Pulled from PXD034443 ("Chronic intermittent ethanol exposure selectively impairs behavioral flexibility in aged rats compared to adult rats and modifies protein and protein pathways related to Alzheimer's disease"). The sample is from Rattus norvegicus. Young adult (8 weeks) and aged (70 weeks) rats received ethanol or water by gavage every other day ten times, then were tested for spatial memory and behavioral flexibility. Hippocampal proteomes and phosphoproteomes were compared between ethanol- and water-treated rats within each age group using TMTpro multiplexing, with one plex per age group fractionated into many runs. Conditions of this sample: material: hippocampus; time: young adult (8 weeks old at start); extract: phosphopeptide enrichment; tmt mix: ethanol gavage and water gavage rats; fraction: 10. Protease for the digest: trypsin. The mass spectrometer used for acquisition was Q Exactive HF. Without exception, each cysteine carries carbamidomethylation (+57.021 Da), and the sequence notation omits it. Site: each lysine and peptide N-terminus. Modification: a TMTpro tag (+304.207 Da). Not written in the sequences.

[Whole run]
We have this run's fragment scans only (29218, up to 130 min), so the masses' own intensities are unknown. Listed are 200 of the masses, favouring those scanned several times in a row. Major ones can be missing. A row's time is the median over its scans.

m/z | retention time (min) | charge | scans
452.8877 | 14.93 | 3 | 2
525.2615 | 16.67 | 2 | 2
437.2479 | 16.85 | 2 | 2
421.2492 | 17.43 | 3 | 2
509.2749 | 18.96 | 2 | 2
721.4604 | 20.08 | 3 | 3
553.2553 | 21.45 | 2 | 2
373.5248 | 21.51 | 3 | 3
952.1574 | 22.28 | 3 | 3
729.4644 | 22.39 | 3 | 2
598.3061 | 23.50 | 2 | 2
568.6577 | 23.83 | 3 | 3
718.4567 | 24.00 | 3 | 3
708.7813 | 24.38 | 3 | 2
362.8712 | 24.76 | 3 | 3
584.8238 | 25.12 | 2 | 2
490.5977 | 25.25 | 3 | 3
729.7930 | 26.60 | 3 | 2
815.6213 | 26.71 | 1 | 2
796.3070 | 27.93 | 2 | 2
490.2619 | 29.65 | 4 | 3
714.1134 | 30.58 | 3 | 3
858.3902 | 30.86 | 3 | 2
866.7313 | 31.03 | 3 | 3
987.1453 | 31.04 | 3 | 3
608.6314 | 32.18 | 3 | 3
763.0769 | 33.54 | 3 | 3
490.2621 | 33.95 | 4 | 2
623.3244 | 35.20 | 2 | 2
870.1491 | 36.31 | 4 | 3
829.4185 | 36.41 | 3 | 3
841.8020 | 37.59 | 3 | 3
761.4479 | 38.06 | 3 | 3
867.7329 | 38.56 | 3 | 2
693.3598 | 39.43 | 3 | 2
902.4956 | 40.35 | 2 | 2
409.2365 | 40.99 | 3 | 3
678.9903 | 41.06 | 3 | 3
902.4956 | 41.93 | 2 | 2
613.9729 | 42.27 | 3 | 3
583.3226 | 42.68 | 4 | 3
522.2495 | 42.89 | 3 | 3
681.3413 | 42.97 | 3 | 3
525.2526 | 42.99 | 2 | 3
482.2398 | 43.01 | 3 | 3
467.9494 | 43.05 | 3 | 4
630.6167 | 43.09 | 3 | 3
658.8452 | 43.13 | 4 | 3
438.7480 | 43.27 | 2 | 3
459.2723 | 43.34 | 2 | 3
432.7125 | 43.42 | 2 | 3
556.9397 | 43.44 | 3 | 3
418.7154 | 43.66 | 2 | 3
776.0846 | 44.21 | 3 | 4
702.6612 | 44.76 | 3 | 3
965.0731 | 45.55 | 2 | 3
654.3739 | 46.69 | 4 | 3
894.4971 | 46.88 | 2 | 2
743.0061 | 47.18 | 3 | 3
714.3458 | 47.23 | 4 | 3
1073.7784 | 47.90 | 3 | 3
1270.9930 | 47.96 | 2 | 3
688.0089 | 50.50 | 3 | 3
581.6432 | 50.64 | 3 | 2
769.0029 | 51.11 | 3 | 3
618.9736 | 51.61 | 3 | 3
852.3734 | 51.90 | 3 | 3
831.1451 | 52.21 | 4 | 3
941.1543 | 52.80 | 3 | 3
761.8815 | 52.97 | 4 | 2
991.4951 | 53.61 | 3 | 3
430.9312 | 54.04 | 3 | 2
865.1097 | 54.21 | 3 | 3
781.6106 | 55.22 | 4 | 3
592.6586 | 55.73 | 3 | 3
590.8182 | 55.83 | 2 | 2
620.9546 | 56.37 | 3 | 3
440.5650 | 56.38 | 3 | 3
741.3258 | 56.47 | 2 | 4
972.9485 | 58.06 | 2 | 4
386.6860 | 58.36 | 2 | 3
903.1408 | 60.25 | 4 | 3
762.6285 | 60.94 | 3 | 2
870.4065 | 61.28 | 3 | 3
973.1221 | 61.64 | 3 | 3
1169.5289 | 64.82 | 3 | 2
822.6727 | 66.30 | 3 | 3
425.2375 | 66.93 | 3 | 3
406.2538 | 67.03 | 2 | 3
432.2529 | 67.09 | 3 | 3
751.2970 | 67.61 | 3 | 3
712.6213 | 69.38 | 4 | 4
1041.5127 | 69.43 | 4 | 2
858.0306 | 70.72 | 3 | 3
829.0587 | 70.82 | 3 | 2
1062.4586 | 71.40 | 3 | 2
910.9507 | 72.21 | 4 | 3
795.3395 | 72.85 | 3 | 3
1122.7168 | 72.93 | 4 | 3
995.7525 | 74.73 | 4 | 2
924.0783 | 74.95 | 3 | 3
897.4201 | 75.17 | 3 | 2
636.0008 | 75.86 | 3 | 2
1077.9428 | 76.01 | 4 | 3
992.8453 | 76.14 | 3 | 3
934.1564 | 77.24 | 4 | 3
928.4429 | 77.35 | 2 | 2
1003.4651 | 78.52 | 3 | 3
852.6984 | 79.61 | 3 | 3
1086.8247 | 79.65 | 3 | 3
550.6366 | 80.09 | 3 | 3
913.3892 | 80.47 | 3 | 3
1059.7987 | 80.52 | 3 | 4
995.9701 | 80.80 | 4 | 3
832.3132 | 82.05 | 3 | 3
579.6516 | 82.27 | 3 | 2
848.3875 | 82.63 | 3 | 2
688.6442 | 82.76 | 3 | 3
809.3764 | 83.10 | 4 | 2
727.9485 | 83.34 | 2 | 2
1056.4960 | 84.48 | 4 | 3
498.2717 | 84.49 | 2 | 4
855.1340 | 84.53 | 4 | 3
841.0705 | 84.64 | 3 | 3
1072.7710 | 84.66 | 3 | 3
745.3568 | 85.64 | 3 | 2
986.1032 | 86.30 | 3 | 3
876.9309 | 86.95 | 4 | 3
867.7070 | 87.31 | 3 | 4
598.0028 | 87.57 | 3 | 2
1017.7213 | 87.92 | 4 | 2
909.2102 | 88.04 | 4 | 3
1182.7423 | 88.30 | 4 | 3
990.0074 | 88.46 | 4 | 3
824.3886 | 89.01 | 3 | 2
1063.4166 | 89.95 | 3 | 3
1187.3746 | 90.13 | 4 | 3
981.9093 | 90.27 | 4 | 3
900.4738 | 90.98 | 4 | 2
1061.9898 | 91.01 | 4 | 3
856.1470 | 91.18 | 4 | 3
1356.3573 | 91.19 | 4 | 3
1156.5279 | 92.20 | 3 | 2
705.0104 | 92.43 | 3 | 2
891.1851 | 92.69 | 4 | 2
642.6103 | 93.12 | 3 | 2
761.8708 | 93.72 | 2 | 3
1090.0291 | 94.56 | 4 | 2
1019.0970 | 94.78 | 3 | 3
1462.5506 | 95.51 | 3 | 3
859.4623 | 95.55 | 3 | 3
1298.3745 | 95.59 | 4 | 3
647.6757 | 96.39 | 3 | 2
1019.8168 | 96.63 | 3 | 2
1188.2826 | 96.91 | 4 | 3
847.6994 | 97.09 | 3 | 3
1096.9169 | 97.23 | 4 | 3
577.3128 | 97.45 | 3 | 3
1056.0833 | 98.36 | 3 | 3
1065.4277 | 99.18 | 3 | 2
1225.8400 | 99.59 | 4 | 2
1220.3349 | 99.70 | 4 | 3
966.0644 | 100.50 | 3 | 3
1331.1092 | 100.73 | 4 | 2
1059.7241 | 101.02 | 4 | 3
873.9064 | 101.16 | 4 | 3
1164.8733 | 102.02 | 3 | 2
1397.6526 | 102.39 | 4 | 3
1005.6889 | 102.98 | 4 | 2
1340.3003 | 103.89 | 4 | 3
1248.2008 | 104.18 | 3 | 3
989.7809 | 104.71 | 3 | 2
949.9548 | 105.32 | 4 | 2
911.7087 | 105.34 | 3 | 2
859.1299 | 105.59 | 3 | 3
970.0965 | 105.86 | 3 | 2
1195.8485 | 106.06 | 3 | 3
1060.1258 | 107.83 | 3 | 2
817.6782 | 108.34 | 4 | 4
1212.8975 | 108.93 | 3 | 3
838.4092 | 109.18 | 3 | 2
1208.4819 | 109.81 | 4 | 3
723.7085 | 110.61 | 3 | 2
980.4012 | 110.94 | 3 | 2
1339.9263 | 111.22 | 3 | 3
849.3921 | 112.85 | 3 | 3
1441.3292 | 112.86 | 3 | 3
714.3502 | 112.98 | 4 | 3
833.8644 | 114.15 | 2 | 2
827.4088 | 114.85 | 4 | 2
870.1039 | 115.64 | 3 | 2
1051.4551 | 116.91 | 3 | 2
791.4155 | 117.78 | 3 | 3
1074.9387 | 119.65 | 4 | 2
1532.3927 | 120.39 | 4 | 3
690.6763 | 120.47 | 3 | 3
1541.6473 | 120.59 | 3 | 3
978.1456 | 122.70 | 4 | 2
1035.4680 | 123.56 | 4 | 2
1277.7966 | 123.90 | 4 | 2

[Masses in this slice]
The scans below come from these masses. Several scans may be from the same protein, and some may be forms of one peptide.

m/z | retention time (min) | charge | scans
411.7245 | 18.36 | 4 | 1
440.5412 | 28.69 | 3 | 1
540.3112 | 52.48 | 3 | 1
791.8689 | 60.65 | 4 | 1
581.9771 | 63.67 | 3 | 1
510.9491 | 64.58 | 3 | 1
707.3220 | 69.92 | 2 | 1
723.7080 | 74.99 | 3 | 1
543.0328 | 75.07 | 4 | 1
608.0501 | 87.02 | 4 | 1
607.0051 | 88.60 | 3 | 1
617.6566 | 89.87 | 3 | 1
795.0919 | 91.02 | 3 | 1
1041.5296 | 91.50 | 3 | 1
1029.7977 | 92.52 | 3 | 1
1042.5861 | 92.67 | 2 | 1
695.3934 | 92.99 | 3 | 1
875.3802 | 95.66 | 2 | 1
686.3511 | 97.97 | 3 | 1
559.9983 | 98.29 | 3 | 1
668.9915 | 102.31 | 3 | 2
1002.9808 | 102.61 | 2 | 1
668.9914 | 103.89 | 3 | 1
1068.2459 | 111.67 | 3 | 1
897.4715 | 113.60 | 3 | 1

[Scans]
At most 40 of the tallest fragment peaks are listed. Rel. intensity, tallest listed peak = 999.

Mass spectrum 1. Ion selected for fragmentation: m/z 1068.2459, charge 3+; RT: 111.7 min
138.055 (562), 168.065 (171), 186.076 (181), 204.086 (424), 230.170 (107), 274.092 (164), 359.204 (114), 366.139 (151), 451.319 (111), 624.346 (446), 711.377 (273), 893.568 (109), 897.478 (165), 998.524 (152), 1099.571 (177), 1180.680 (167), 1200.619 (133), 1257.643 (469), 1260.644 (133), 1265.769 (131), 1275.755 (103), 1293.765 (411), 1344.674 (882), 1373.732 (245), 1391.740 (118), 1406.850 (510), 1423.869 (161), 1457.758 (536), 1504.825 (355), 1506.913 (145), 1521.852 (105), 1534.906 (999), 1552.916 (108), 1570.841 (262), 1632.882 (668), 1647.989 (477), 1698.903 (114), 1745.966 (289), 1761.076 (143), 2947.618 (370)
Matches:
1. SKS[Phospho]EASLLQLLSGTTTSVSPPAPSR 0.80
2. S[Phospho]KSEASLLQLLSGTTTSVSPPAPSR 0.15
From: Pleckstrin homology domain-containing family G member 5 (Plekhg5, Q6RFZ7)
What each peak is, taking the likeliest candidate: 1534.906 is b9-H3PO4, 1344.674 is y14, 1632.882 is b9, 1457.758 is y15, 1406.850 is b8-H3PO4, 1647.989 is b10-H3PO4, 1257.643 is y13, 624.346 is y6, 1293.765 is b7-H3PO4, 1504.825 is b8, 1745.966 is b10, 711.377 is y7, 1570.841 is y16, 1373.732 is b7-H2O, 1099.571 is y11, 1180.680 is b6-H3PO4, 897.478 is y9, 998.524 is y10, 1761.076 is b11-H3PO4, 1200.619 is y12, 1260.644 is b6-H2O, 1391.740 is b7, 1698.903 is y17, 359.204 is y3, 893.568 is b3-H3PO4

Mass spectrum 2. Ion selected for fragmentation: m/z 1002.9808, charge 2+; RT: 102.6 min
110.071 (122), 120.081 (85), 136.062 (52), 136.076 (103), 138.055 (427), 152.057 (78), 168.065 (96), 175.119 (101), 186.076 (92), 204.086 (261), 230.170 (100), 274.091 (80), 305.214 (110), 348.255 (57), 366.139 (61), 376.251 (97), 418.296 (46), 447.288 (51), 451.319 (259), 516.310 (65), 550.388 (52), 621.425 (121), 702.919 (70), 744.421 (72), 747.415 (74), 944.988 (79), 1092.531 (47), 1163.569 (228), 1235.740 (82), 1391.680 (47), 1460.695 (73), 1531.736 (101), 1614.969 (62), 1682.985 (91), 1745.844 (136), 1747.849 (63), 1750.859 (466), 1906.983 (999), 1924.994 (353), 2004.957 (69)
Matches:
1. AAS[Phospho]LDASEEALWTTR 0.99
From: Long-chain-fatty-acid--CoA ligase ACSBG1 (Acsbg1, Q924N5)
What each peak is: 1163.569 is y10, 305.214 is tag ion, 175.119 is y1, 1531.736 is y14-H3PO4, 376.251 is b1, 747.415 is y6, 1460.695 is y13-H3PO4, 744.421 is b5-H3PO4, 2004.957 is p, 516.310 is b3-H3PO4, 348.255 is a1, 447.288 is b2, 1092.531 is y9, 1391.680 is y12

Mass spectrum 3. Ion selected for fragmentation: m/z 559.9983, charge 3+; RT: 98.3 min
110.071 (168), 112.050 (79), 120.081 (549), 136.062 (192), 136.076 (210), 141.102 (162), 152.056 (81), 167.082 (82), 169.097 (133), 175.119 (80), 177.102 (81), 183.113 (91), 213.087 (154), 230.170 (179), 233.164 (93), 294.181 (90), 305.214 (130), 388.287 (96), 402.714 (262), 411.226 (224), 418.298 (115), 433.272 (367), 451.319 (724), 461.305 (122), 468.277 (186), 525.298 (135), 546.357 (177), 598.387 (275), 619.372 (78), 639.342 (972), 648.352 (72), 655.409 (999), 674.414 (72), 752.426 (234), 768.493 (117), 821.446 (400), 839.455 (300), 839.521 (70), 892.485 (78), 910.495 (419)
Matches:
1. YGNLSALGFK 0.99
From: Long-chain-fatty-acid--CoA ligase ACSBG1 (Acsbg1, Q924N5)
What each peak is: 655.409 is y3, 639.342 is b3, 451.319 is y1, 120.081 is immonium F, 910.495 is b6, 821.446 is b5-H2O, 839.455 is b5, 598.387 is y2, 752.426 is b4, 136.076 is immonium Y, 468.277 is b1, 525.298 is b2, 305.214 is tag ion, 768.493 is y4, 892.485 is b6-H2O

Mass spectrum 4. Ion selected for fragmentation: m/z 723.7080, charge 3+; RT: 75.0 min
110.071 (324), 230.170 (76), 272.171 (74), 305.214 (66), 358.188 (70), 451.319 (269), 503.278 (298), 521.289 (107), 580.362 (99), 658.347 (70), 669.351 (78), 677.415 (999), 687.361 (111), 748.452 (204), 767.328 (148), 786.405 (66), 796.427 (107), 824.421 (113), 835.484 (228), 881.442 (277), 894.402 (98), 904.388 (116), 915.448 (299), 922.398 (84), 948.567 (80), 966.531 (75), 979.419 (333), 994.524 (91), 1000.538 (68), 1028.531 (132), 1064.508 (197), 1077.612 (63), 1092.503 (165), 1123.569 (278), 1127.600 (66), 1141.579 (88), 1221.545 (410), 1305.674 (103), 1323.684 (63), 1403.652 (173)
Matches:
1. ES[Phospho]PSHGLELSAPEK 0.85
2. ESPS[Phospho]HGLELSAPEK 0.10
From: Long-chain-fatty-acid--CoA ligase ACSBG1 (Acsbg1, Q924N5)
What each peak is, taking the likeliest candidate: 677.415 is y3, 1221.545 is b8, 979.419 is b6, 110.071 is immonium H, 503.278 is b2-H3PO4, 1123.569 is b8-H3PO4, 881.442 is b6-H3PO4, 451.319 is y1, 835.484 is y5, 748.452 is y4, 1064.508 is a7, 1403.652 is b10-H2O, 1092.503 is b7, 767.328 is b4-H2O, 904.388 is b5-H2O, 824.421 is b5-H3PO4, 687.361 is b4-H3PO4, 580.362 is y2, 894.402 is a5, 994.524 is b7-H3PO4, 922.398 is b5, 948.567 is y6, 305.214 is tag ion, 1323.684 is b10-H3PO4, 1077.612 is y7

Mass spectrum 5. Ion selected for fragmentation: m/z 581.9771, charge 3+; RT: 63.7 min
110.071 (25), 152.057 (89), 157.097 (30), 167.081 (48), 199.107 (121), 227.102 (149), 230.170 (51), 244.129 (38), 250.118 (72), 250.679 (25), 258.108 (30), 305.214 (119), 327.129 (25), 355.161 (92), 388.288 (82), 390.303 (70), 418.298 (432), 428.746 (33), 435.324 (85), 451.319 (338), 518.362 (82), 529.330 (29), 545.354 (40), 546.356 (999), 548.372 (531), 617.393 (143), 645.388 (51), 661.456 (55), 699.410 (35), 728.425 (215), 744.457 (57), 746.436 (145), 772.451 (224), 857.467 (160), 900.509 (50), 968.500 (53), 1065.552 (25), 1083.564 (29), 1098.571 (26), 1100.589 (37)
Matches:
1. LQPEQES[Phospho]PK 0.99
From: Apoptotic chromatin condensation inducer in the nucleus (Acin1, E9PST5)
What each peak is: 546.356 is b2, 548.372 is y2, 418.298 is b1, 451.319 is y1, 772.451 is b4, 227.102 is internal PE, 746.436 is y4-H3PO4, 617.393 is y3-H3PO4, 199.107 is internal PE-CO, 305.214 is tag ion, 355.161 is internal QPE, 518.362 is a2, 390.303 is a1, 744.457 is a4, 900.509 is b5, 1100.589 is y7-H3PO4, 258.108 is internal EQ, 529.330 is b2-NH3, 1098.571 is b7-H3PO4

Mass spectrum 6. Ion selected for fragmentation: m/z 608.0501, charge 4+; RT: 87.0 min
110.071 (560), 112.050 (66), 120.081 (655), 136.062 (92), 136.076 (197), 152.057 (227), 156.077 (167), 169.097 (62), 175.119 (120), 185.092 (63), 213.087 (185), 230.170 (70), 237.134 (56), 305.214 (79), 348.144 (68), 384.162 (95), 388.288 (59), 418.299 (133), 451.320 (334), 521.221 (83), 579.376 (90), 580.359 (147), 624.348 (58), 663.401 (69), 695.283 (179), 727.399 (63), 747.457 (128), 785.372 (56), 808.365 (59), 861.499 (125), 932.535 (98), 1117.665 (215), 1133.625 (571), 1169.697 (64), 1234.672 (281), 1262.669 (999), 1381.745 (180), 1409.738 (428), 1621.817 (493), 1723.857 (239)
Matches:
1. LRFPAEDEFPDLSSHNNH 0.99
From: Creatine kinase B-type (Ckb, P07335)
What each peak is: 1262.669 is b8, 120.081 is immonium F, 1133.625 is b7, 110.071 is immonium H, 1621.817 is b11, 1409.738 is b9, 1234.672 is a8, 213.087 is internal PD, 1381.745 is a9, 695.283 is y6, 156.077 is y1, 418.299 is b1, 384.162 is y3, 521.221 is y4, 305.214 is tag ion, 348.144 is y6^2, 185.092 is internal PD-CO, 169.097 is internal PA, 808.365 is y7

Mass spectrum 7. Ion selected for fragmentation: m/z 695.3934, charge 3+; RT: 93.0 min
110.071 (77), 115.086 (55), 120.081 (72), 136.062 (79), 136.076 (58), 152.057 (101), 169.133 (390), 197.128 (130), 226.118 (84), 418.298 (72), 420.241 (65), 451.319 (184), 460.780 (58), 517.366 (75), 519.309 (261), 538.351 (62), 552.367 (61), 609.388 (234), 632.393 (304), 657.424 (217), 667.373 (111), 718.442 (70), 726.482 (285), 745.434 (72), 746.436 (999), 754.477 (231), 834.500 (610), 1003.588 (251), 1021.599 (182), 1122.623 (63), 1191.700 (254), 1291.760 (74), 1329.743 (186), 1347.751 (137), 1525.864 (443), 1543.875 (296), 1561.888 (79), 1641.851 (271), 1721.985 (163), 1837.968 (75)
Matches:
1. IVAS[Phospho]PPSTLPQGTK 0.95
From: Cortactin-binding protein 2 (Cttnbp2, Q2IBD4)
What each peak is: 834.500 is y5, 609.388 is y3, 754.477 is b5-H3PO4, 657.424 is b4-H3PO4, 451.319 is y1, 517.366 is b2, 418.298 is b1, 552.367 is y2

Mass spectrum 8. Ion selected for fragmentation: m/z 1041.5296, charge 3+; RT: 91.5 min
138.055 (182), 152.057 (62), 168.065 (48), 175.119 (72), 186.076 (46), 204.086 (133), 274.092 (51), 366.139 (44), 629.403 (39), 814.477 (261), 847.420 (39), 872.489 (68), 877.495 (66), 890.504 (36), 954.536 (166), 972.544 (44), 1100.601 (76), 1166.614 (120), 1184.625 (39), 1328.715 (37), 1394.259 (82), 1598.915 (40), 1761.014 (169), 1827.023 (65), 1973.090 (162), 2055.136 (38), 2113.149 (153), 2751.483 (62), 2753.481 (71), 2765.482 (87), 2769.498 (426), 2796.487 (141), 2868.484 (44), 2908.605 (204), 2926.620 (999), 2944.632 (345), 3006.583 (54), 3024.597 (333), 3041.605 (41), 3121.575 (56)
Matches:
1. RVS[Phospho]QDLDVEKPDAS[Phospho]PTSLQLR 0.90
From: SAM and SH3 domain containing 1 (Sash1, A0A8I6GLI1)
What each peak is: 814.477 is y7, 1761.014 is b10-H3PO4, 954.536 is y9-H3PO4, 1973.090 is b12-H3PO4, 1166.614 is y11-H3PO4, 1100.601 is b7-H3PO4, 175.119 is y1, 872.489 is b5-H3PO4, 1827.023 is y14-H3PO4, 1598.915 is y12-H3PO4, 629.403 is b3-H3PO4, 2055.136 is y16-H3PO4, 1328.715 is b9-H3PO4

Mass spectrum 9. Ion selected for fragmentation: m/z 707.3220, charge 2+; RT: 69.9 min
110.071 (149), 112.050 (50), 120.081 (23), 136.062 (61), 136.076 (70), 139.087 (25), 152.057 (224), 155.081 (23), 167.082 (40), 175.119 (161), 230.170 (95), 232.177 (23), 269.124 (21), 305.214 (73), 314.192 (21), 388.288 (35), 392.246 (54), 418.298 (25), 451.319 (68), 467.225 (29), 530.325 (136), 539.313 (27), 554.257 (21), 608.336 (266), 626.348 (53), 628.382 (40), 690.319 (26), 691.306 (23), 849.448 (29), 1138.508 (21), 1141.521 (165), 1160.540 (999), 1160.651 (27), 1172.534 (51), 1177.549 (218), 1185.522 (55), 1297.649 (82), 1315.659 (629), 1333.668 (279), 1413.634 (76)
Matches:
1. SFS[Phospho]PGSYER 0.90
2. SFSPGS[Phospho]YER 0.05
From: Neurofibromin (Nf1, P97526)
What each peak is, taking the likeliest candidate: 608.336 is b3-H3PO4, 175.119 is y1, 1413.634 is p, 305.214 is tag ion, 136.076 is immonium Y, 392.246 is b1, 849.448 is b6-H3PO4, 467.225 is y3, 539.313 is b2, 690.319 is y6-H2O, 691.306 is y6-NH3, 120.081 is immonium F, 554.257 is y4

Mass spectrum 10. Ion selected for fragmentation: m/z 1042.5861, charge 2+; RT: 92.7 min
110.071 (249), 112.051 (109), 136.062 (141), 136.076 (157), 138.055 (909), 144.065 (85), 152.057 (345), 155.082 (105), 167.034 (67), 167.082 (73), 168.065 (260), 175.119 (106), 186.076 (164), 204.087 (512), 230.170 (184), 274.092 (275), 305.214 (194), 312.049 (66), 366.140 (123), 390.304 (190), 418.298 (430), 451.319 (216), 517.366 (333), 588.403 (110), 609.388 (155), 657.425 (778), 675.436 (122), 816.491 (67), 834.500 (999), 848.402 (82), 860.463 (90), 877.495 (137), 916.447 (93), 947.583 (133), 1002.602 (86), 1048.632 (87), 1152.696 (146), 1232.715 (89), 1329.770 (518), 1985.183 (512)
Same neutral mass as scan 7, at another charge and at about the same time. The peaks in common include that scan's b1, b2, y1, y3 and y5.
Matches:
1. IVAS[Phospho]PPSTLPQGTK 0.99
From: Cortactin-binding protein 2 (Cttnbp2, Q2IBD4)
What each peak is: 834.500 is y5, 657.425 is b4-H3PO4, 1329.770 is y10, 418.298 is b1, 517.366 is b2, 451.319 is y1, 305.214 is tag ion, 390.304 is a1, 609.388 is y3, 1152.696 is b9-H3PO4, 947.583 is y6, 588.403 is b3, 1232.715 is y9, 1048.632 is y7, 816.491 is y5-H2O

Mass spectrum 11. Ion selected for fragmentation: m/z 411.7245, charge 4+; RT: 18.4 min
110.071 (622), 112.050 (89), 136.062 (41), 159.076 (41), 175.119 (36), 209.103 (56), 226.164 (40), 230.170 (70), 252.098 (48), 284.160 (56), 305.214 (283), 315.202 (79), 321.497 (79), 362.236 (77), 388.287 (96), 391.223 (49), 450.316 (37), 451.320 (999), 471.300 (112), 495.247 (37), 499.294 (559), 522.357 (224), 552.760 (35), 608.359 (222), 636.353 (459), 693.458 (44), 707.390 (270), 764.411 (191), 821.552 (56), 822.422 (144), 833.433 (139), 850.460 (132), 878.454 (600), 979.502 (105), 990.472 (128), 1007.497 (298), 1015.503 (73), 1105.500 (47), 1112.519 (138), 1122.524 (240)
Matches:
1. GHHAGNEDAK 0.99
From: Pyrroline-5-carboxylate reductase 3 (Pycr3, A0A8I5Y6S6)
What each peak is: 451.320 is y1, 110.071 is immonium H, 878.454 is b6, 499.294 is b2, 636.353 is b3, 1007.497 is b7, 305.214 is tag ion, 707.390 is b4, 1122.524 is b8, 522.357 is y2, 608.359 is a3, 764.411 is b5, 850.460 is a6, 990.472 is b7-NH3, 471.300 is a2, 979.502 is a7, 362.236 is b1, 209.103 is internal HA, 1105.500 is b8-NH3, 226.164 is y1^2, 495.247 is b7-H2O^2, 552.760 is b8-H2O^2

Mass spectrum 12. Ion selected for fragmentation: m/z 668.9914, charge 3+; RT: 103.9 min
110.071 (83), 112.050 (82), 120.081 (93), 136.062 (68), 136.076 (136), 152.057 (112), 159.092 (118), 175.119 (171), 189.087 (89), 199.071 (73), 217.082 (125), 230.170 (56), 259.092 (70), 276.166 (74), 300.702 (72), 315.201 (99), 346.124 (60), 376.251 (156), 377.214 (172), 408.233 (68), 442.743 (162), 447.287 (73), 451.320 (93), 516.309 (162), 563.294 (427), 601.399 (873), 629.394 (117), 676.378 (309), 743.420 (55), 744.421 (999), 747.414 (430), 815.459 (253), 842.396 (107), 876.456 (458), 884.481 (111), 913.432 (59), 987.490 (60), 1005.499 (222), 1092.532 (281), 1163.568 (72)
Same neutral mass as scan 2, in a different charge state. Shared peaks include that scan's b1, b2, y1, y6, y9 and y10.
Matches:
1. AAS[Phospho]LDASEEALWTTR 0.99
From: Long-chain-fatty-acid--CoA ligase ACSBG1 (Acsbg1, Q924N5)
What each peak is: 744.421 is b5-H3PO4, 876.456 is y7, 747.414 is y6, 563.294 is y4, 676.378 is y5, 1092.532 is y9, 815.459 is b6-H3PO4, 1005.499 is y8, 377.214 is y3, 175.119 is y1, 516.309 is b3-H3PO4, 376.251 is b1, 217.082 is internal SE, 159.092 is immonium W, 629.394 is b4-H3PO4, 842.396 is b5, 189.087 is internal SE-CO, 276.166 is y2, 199.071 is internal SE-H2O, 447.287 is b2, 1163.568 is y10, 259.092 is internal EE, 987.490 is y8-H2O, 346.124 is internal SEE, 913.432 is b6

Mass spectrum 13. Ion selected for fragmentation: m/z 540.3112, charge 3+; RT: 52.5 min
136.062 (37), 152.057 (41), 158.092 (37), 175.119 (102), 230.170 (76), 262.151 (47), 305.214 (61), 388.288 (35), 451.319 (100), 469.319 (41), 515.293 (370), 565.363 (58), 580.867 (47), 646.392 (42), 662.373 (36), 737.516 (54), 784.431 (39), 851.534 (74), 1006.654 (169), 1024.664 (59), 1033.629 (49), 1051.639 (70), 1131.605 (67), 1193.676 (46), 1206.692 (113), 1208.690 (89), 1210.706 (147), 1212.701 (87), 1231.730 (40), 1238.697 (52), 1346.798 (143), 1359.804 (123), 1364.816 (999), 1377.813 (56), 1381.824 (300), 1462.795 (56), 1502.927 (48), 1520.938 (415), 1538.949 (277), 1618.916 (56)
Matches:
1. KSLS[Phospho]PGVSR 0.99
From: Apoptotic chromatin condensation inducer in the nucleus (Acin1, E9PST5)
What each peak is: 515.293 is y5, 1006.654 is b4-H3PO4, 175.119 is y1, 305.214 is tag ion, 1618.916 is p, 737.516 is b1, 262.151 is y2, 580.867 is b6-H3PO4^2, 469.319 is b3^2, 784.431 is y8-H3PO4, 158.092 is y1-NH3

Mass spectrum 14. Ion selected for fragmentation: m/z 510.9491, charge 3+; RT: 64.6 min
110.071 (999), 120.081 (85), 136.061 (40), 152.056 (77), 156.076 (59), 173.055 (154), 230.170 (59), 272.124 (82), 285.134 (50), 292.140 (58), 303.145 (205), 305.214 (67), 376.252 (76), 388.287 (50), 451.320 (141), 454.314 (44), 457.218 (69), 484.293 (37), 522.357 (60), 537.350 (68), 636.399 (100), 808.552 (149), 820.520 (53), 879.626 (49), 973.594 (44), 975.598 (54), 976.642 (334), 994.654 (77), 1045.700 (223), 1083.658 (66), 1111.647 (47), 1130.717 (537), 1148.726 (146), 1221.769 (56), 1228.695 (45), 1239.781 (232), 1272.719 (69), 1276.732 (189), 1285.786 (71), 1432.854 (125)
Matches:
1. AKVS[Phospho]PGHF 0.99
From: Transmembrane protein 177 (Tmem177, Q4KM93)
What each peak is: 110.071 is immonium H, 1130.717 is b6-H3PO4, 976.642 is b4-H3PO4, 303.145 is y2, 808.552 is b2, 120.081 is immonium F, 376.252 is b1, 457.218 is y4, 537.350 is b5-H3PO4^2, 305.214 is tag ion, 292.140 is internal PGH, 285.134 is y2-H2O, 879.626 is a3, 1228.695 is b6, 454.314 is b3^2

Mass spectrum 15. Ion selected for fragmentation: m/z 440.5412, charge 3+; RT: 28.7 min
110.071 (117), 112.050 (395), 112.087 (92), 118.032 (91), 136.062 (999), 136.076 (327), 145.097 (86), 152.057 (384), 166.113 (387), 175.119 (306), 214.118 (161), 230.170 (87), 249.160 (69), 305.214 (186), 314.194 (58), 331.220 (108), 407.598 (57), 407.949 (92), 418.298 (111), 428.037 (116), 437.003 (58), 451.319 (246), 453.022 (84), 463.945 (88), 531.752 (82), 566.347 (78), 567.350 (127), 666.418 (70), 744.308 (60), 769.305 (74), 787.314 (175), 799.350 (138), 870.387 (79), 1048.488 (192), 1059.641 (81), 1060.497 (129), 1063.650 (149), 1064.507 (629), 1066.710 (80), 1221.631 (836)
Matches:
1. LES[Phospho]CDRR 0.90
From: Cytochrome b-c1 complex subunit 6, mitochondrial (Uqcrh, Q5M9I5)
What each peak is: 166.113 is y2^2, 175.119 is y1, 305.214 is tag ion, 418.298 is b1, 331.220 is y2, 112.087 is immonium R-NH3, 314.194 is y2-NH3

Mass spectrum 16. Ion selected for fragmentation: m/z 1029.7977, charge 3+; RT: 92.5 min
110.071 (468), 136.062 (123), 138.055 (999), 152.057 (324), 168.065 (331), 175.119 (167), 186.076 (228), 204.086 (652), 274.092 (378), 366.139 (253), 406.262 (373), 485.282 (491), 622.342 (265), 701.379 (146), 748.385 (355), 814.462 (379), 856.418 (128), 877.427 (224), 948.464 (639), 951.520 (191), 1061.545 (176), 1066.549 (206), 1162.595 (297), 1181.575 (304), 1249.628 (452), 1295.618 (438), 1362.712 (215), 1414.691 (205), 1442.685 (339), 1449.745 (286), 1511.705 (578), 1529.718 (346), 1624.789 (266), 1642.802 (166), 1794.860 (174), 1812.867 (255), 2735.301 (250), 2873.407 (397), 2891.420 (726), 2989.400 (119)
Matches:
1. TPS[Phospho]ELHNDNFSLSTIAEGS[Phospho]HPNVR with an M+1 precursor 0.85
2. other 0.15
From: Chondroitin sulfate proteoglycan 5 (Cspg5, Q9ERQ6)
What each peak is: 948.464 is y9-H3PO4, 485.282 is y4, 110.071 is immonium H, 1249.628 is y12-H3PO4, 814.462 is b5-H3PO4, 406.262 is b1, 748.385 is y7-H3PO4, 1529.718 is y14-H2O, 1442.685 is y13-H2O, 1162.595 is y11-H3PO4, 1449.745 is y14-H3PO4, 622.342 is y5, 877.427 is y8-H3PO4, 1362.712 is y13-H3PO4, 951.520 is b6-H3PO4, 1061.545 is y10-H3PO4, 175.119 is y1, 701.379 is b4-H3PO4

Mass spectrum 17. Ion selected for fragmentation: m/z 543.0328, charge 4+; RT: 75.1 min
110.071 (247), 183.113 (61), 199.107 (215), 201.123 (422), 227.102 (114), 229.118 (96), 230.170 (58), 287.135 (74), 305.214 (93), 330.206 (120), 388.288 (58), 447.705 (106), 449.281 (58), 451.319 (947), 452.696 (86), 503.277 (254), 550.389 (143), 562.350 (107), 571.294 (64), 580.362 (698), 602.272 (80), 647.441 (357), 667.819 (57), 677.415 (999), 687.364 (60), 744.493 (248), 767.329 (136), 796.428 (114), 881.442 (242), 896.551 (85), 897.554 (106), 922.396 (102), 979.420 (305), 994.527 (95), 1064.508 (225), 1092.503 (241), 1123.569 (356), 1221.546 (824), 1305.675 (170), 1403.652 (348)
Same neutral mass as scan 4, at another charge and at about the same time. The peaks in common include that scan's b5, b6, b7, b8, y1, y2 and y3.
Matches:
1. ES[Phospho]PSHGLELSAPEK 0.99
From: Long-chain-fatty-acid--CoA ligase ACSBG1 (Acsbg1, Q924N5)
What each peak is: 677.415 is y3, 451.319 is y1, 1221.546 is b8, 580.362 is y2, 201.123 is internal LS, 1123.569 is b8-H3PO4, 1403.652 is b10-H2O, 979.420 is b6, 503.277 is b2-H3PO4, 110.071 is immonium H, 881.442 is b6-H3PO4, 1092.503 is b7, 1064.508 is a7, 199.107 is internal PE-CO, 767.329 is b4-H2O, 330.206 is y3-H2O^2, 227.102 is internal PE, 562.350 is y2-H2O, 922.396 is b5, 994.527 is b7-H3PO4, 305.214 is tag ion, 452.696 is b5-H2O^2, 602.272 is b8-H2O^2, 183.113 is internal LS-H2O, 687.364 is b4-H3PO4, 667.819 is b9^2

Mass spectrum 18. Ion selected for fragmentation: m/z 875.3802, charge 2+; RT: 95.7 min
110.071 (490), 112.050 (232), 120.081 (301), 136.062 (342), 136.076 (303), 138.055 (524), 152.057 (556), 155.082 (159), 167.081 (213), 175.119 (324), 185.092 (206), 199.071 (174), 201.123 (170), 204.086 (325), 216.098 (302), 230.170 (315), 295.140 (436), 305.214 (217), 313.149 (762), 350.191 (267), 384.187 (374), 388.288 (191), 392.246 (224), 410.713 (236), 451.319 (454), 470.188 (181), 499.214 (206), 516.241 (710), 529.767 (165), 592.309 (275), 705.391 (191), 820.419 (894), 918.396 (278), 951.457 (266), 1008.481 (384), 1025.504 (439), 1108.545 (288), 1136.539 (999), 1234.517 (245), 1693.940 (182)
Matches:
1. SMS[Phospho]LDMGQPSQAN 0.99
From: Neurofibromin (Nf1, P97526)
What each peak is: 1136.539 is b8-H3PO4, 820.419 is b5-H3PO4, 313.149 is internal QPS, 516.241 is y5, 295.140 is internal QPS-H2O, 1008.481 is b7-H3PO4, 384.187 is internal PSQA, 918.396 is b5, 592.309 is b3-H3PO4, 951.457 is b6-H3PO4, 1234.517 is b8, 392.246 is b1, 305.214 is tag ion, 499.214 is y5-NH3, 705.391 is b4-H3PO4

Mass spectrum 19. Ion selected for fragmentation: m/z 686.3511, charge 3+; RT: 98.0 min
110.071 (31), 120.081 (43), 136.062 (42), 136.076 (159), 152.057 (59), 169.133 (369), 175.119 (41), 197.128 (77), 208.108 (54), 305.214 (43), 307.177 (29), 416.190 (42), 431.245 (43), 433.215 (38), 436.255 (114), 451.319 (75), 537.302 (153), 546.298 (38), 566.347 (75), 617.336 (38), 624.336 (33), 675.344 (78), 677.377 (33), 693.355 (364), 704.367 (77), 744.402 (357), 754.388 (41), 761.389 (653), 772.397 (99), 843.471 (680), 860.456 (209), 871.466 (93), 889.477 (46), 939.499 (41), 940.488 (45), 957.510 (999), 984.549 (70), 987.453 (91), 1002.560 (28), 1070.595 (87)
Matches:
1. MTSS[Phospho]PVLPVGSAINGSR 0.95
From: Zinc finger E-box-binding homeobox 1 (Zeb1, Q62947)
What each peak is: 957.510 is y10, 761.389 is y8, 169.133 is internal PV-CO, 693.355 is b4-H3PO4, 860.456 is y9, 537.302 is b2, 436.255 is b1, 987.453 is b6, 1070.595 is y11, 704.367 is y7, 197.128 is internal PV, 208.108 is y4-H2O^2, 889.477 is b6-H3PO4, 940.488 is y10-NH3, 305.214 is tag ion, 416.190 is y4-NH3, 175.119 is y1, 939.499 is y10-H2O, 546.298 is y5, 617.336 is y6, 433.215 is y4, 624.336 is b3, 1002.560 is b7-H3PO4

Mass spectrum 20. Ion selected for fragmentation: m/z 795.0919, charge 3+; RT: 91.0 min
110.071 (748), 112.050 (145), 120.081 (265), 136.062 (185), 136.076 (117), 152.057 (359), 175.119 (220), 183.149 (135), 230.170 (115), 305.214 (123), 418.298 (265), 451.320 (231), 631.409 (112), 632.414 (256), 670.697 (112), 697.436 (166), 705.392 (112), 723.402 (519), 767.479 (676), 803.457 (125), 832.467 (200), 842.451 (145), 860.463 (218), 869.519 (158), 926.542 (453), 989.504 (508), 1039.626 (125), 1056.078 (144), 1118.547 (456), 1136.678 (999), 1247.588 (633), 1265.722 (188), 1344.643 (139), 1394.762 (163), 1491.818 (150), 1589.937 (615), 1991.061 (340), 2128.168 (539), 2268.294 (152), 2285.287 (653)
Matches:
1. ISMSHEEEPLGTAGPLALAR 0.99
From: Mannose-1-phosphate guanylyltransferase catalytic subunit beta (Gmppb, A6I329)
What each peak is: 1136.678 is y12, 110.071 is immonium H, 1247.588 is b8, 723.402 is b4, 989.504 is b6, 1118.547 is b7, 926.542 is y10, 418.298 is b1, 175.119 is y1, 860.463 is b5, 832.467 is a5, 1265.722 is y13, 697.436 is y7, 1394.762 is y14, 869.519 is y9, 842.451 is b5-H2O, 1344.643 is b9, 1039.626 is y11, 305.214 is tag ion, 705.392 is b4-H2O

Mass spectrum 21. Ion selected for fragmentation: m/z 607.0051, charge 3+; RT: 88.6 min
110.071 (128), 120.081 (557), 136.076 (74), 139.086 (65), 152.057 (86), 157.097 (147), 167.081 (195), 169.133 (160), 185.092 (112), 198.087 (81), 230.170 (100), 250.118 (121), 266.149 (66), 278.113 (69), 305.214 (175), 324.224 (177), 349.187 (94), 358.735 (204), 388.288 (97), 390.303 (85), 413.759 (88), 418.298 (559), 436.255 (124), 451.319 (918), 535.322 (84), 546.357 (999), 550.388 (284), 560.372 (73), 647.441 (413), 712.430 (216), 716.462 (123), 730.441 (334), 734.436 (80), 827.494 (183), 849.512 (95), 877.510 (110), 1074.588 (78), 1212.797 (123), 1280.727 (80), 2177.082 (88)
Matches:
1. IQPSFQS[Phospho]PVK 0.99
From: PX domain-containing protein 1 (Pxdc1, Q4KLK8)
What each peak is: 546.357 is b2, 451.319 is y1, 418.298 is b1, 120.081 is immonium F, 647.441 is y3, 730.441 is b4, 550.388 is y2, 712.430 is b4-H2O, 358.735 is y4-H3PO4^2, 167.081 is internal PS-H2O, 324.224 is y3^2, 305.214 is tag ion, 157.097 is internal PS-CO, 716.462 is y4-H3PO4, 185.092 is internal PS, 877.510 is b5, 849.512 is a5, 390.303 is a1, 1074.588 is b7-H3PO4

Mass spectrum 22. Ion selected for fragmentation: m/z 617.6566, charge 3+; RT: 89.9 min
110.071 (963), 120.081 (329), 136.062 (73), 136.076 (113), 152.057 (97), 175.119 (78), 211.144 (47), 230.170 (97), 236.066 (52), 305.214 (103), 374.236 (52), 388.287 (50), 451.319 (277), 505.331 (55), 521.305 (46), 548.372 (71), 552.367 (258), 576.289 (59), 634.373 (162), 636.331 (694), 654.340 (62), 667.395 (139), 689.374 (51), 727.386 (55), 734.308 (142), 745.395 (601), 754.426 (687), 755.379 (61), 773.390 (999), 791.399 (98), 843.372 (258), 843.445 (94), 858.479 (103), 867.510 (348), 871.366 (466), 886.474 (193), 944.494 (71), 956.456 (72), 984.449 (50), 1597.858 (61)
Matches:
1. S[Phospho]FDHLISDTK 0.99
From: Neurofibromin (Nf1, P97526)
What each peak is: 773.390 is b4-H3PO4, 110.071 is immonium H, 636.331 is b3-H3PO4, 754.426 is y4, 871.366 is b4, 867.510 is y5, 120.081 is immonium F, 451.319 is y1, 843.372 is a4, 552.367 is y2, 886.474 is b5-H3PO4, 734.308 is b3, 667.395 is y3, 305.214 is tag ion, 956.456 is a5, 984.449 is b5, 521.305 is b2-H3PO4

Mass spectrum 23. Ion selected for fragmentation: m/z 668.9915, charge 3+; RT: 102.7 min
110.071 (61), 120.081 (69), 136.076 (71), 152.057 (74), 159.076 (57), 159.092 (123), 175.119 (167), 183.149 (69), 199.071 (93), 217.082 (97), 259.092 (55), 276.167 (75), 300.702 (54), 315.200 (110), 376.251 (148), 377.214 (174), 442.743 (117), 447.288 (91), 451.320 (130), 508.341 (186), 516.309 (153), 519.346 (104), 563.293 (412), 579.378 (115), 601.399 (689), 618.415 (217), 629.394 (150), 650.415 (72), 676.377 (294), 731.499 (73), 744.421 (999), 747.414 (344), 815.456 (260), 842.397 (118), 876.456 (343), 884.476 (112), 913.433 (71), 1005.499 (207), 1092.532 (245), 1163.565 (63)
The same precursor as scan 12. Recurring here: that scan's y3, y4, y5, y6, y7, y8, y9 and y10.
Matches:
1. AAS[Phospho]LDASEEALWTTR 0.99
From: Long-chain-fatty-acid--CoA ligase ACSBG1 (Acsbg1, Q924N5)
What each peak is: 744.421 is b5-H3PO4, 563.293 is y4, 747.414 is y6, 876.456 is y7, 676.377 is y5, 815.456 is b6-H3PO4, 1092.532 is y9, 1005.499 is y8, 377.214 is y3, 175.119 is y1, 516.309 is b3-H3PO4, 629.394 is b4-H3PO4, 376.251 is b1, 159.092 is immonium W, 842.397 is b5, 217.082 is internal SE, 199.071 is internal SE-H2O, 447.288 is b2, 276.167 is y2, 913.433 is b6, 1163.565 is y10, 159.076 is internal AS, 259.092 is internal EE

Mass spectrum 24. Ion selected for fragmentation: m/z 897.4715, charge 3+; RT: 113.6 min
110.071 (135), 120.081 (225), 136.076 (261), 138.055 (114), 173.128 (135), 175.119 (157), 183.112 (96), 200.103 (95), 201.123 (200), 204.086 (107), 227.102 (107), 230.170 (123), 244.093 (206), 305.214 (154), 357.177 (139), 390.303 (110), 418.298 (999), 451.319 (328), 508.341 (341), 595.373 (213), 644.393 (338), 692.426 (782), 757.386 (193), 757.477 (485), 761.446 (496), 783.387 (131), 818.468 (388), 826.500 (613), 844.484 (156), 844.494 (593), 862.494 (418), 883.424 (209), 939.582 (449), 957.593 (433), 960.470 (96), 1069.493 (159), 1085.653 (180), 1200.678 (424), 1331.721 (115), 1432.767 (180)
Matches:
1. IPEISIQDMTAQVTS[Phospho]PSGK 0.98
From: Filamin A (Flna, A0A8I5ZV49)
What each peak is: 418.298 is b1, 692.426 is y4, 826.500 is b5-H2O, 761.446 is y5-H3PO4, 757.477 is b4, 939.582 is b6-H2O, 957.593 is b6, 1200.678 is b8, 862.494 is y6-H3PO4, 508.341 is y2, 644.393 is b3, 451.319 is y1, 595.373 is y3, 244.093 is internal QD, 201.123 is internal IS, 1432.767 is b10, 1085.653 is b7, 305.214 is tag ion, 357.177 is internal IQD, 173.128 is internal IS-CO, 1331.721 is b9, 390.303 is a1, 227.102 is internal PE, 960.470 is y6, 183.112 is internal IS-H2O, 200.103 is internal AQ

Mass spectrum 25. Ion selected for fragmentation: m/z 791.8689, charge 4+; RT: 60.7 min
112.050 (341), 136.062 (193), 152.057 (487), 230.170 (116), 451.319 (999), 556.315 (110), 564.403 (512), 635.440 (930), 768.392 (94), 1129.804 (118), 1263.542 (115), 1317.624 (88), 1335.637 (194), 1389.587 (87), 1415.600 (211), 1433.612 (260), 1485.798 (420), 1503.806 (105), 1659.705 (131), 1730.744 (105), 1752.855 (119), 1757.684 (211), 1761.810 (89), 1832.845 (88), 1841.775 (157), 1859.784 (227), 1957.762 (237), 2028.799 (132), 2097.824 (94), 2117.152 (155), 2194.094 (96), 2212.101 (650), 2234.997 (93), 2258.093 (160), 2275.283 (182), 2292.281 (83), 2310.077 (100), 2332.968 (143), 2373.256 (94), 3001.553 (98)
Matches:
1. NHPDRGS[Phospho]DTS[Phospho]PEAEASSGGGGVALK 0.80
2. NHPDRGS[Phospho]DT[Phospho]SPEAEASSGGGGVALK 0.10
3. NHPDRGSDT[Phospho]S[Phospho]PEAEASSGGGGVALK 0.10
From: Large neutral amino acids transporter small subunit 2 (Slc7a8, Q9WVR6)
What each peak is, taking the likeliest candidate: 451.319 is y1, 635.440 is y3, 564.403 is y2, 1433.612 is b10-H3PO4, 1957.762 is b14, 1859.784 is b14-H3PO4, 1757.684 is b12, 2332.968 is b21-H3PO4, 2028.799 is b15, 1659.705 is b12-H3PO4, 1263.542 is b8, 556.315 is b2, 1730.744 is b13-H3PO4, 2097.824 is b16-H2O, 768.392 is b4

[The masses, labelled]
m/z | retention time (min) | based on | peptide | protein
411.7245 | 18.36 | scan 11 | GHHAGNEDAK | Pycr3
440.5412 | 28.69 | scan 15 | LES[Phospho]CDRR | Uqcrh
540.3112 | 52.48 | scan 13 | KSLS[Phospho]PGVSR | Acin1
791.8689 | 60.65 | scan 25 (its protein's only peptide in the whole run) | NHPDRGS[Phospho]DTS[Phospho]PEAEASSGGGGVALK (site uncertain) | Slc7a8 (rests on one peptide)
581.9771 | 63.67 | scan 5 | LQPEQES[Phospho]PK | Acin1
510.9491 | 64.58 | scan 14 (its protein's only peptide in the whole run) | AKVS[Phospho]PGHF | Tmem177 (rests on one peptide)
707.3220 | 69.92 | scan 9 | SFS[Phospho]PGSYER (site uncertain) | Nf1
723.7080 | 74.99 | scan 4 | ES[Phospho]PSHGLELSAPEK (site uncertain) | Acsbg1
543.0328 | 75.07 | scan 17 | ES[Phospho]PSHGLELSAPEK | Acsbg1
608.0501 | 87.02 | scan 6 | LRFPAEDEFPDLSSHNNH | Ckb
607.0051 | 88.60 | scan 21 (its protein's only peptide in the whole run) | IQPSFQS[Phospho]PVK | Pxdc1 (rests on one peptide)
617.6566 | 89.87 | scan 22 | S[Phospho]FDHLISDTK | Nf1
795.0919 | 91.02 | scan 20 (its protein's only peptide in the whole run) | ISMSHEEEPLGTAGPLALAR | Gmppb (rests on one peptide)
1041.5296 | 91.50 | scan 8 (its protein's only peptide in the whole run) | RVS[Phospho]QDLDVEKPDAS[Phospho]PTSLQLR | Sash1 (rests on one peptide)
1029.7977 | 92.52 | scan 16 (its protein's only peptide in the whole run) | TPS[Phospho]ELHNDNFSLSTIAEGS[Phospho]HPNVR with an M+1 precursor | Cspg5 (rests on one peptide)
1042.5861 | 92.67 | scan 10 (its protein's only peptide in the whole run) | IVAS[Phospho]PPSTLPQGTK | Cttnbp2 (rests on one peptide)
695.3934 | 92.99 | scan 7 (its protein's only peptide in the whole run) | IVAS[Phospho]PPSTLPQGTK | Cttnbp2 (rests on one peptide)
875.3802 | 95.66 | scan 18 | SMS[Phospho]LDMGQPSQAN | Nf1
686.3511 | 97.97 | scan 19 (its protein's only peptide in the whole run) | MTSS[Phospho]PVLPVGSAINGSR | Zeb1 (rests on one peptide)
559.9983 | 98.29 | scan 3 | YGNLSALGFK | Acsbg1
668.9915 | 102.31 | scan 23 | AAS[Phospho]LDASEEALWTTR | Acsbg1
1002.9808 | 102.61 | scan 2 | AAS[Phospho]LDASEEALWTTR | Acsbg1
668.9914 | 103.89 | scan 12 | AAS[Phospho]LDASEEALWTTR | Acsbg1
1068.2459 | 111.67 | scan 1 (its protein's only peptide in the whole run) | SKS[Phospho]EASLLQLLSGTTTSVSPPAPSR (site uncertain) | Plekhg5 (rests on one peptide)
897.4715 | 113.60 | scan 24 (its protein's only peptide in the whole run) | IPEISIQDMTAQVTS[Phospho]PSGK | Flna (rests on one peptide)

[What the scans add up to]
- Scans 2, 3, 4, 12, 17 and 23: 3 peptides of Long-chain-fatty-acid--CoA ligase ACSBG1 (Acsbg1, Q924N5). These scans cover residues 52-65, 68-82 and 113-122 of its 721 residues.
- Scans 5 and 13: 2 peptides of Apoptotic chromatin condensation inducer in the nucleus (Acin1, E9PST5). These scans cover residues 655-663 and 724-732 of its 1339 residues.
- Scans 9, 18 and 22: 3 peptides of Neurofibromin (Nf1, P97526). These scans cover residues 2167-2175, 2502-2514 and 2524-2533 of its 2820 residues.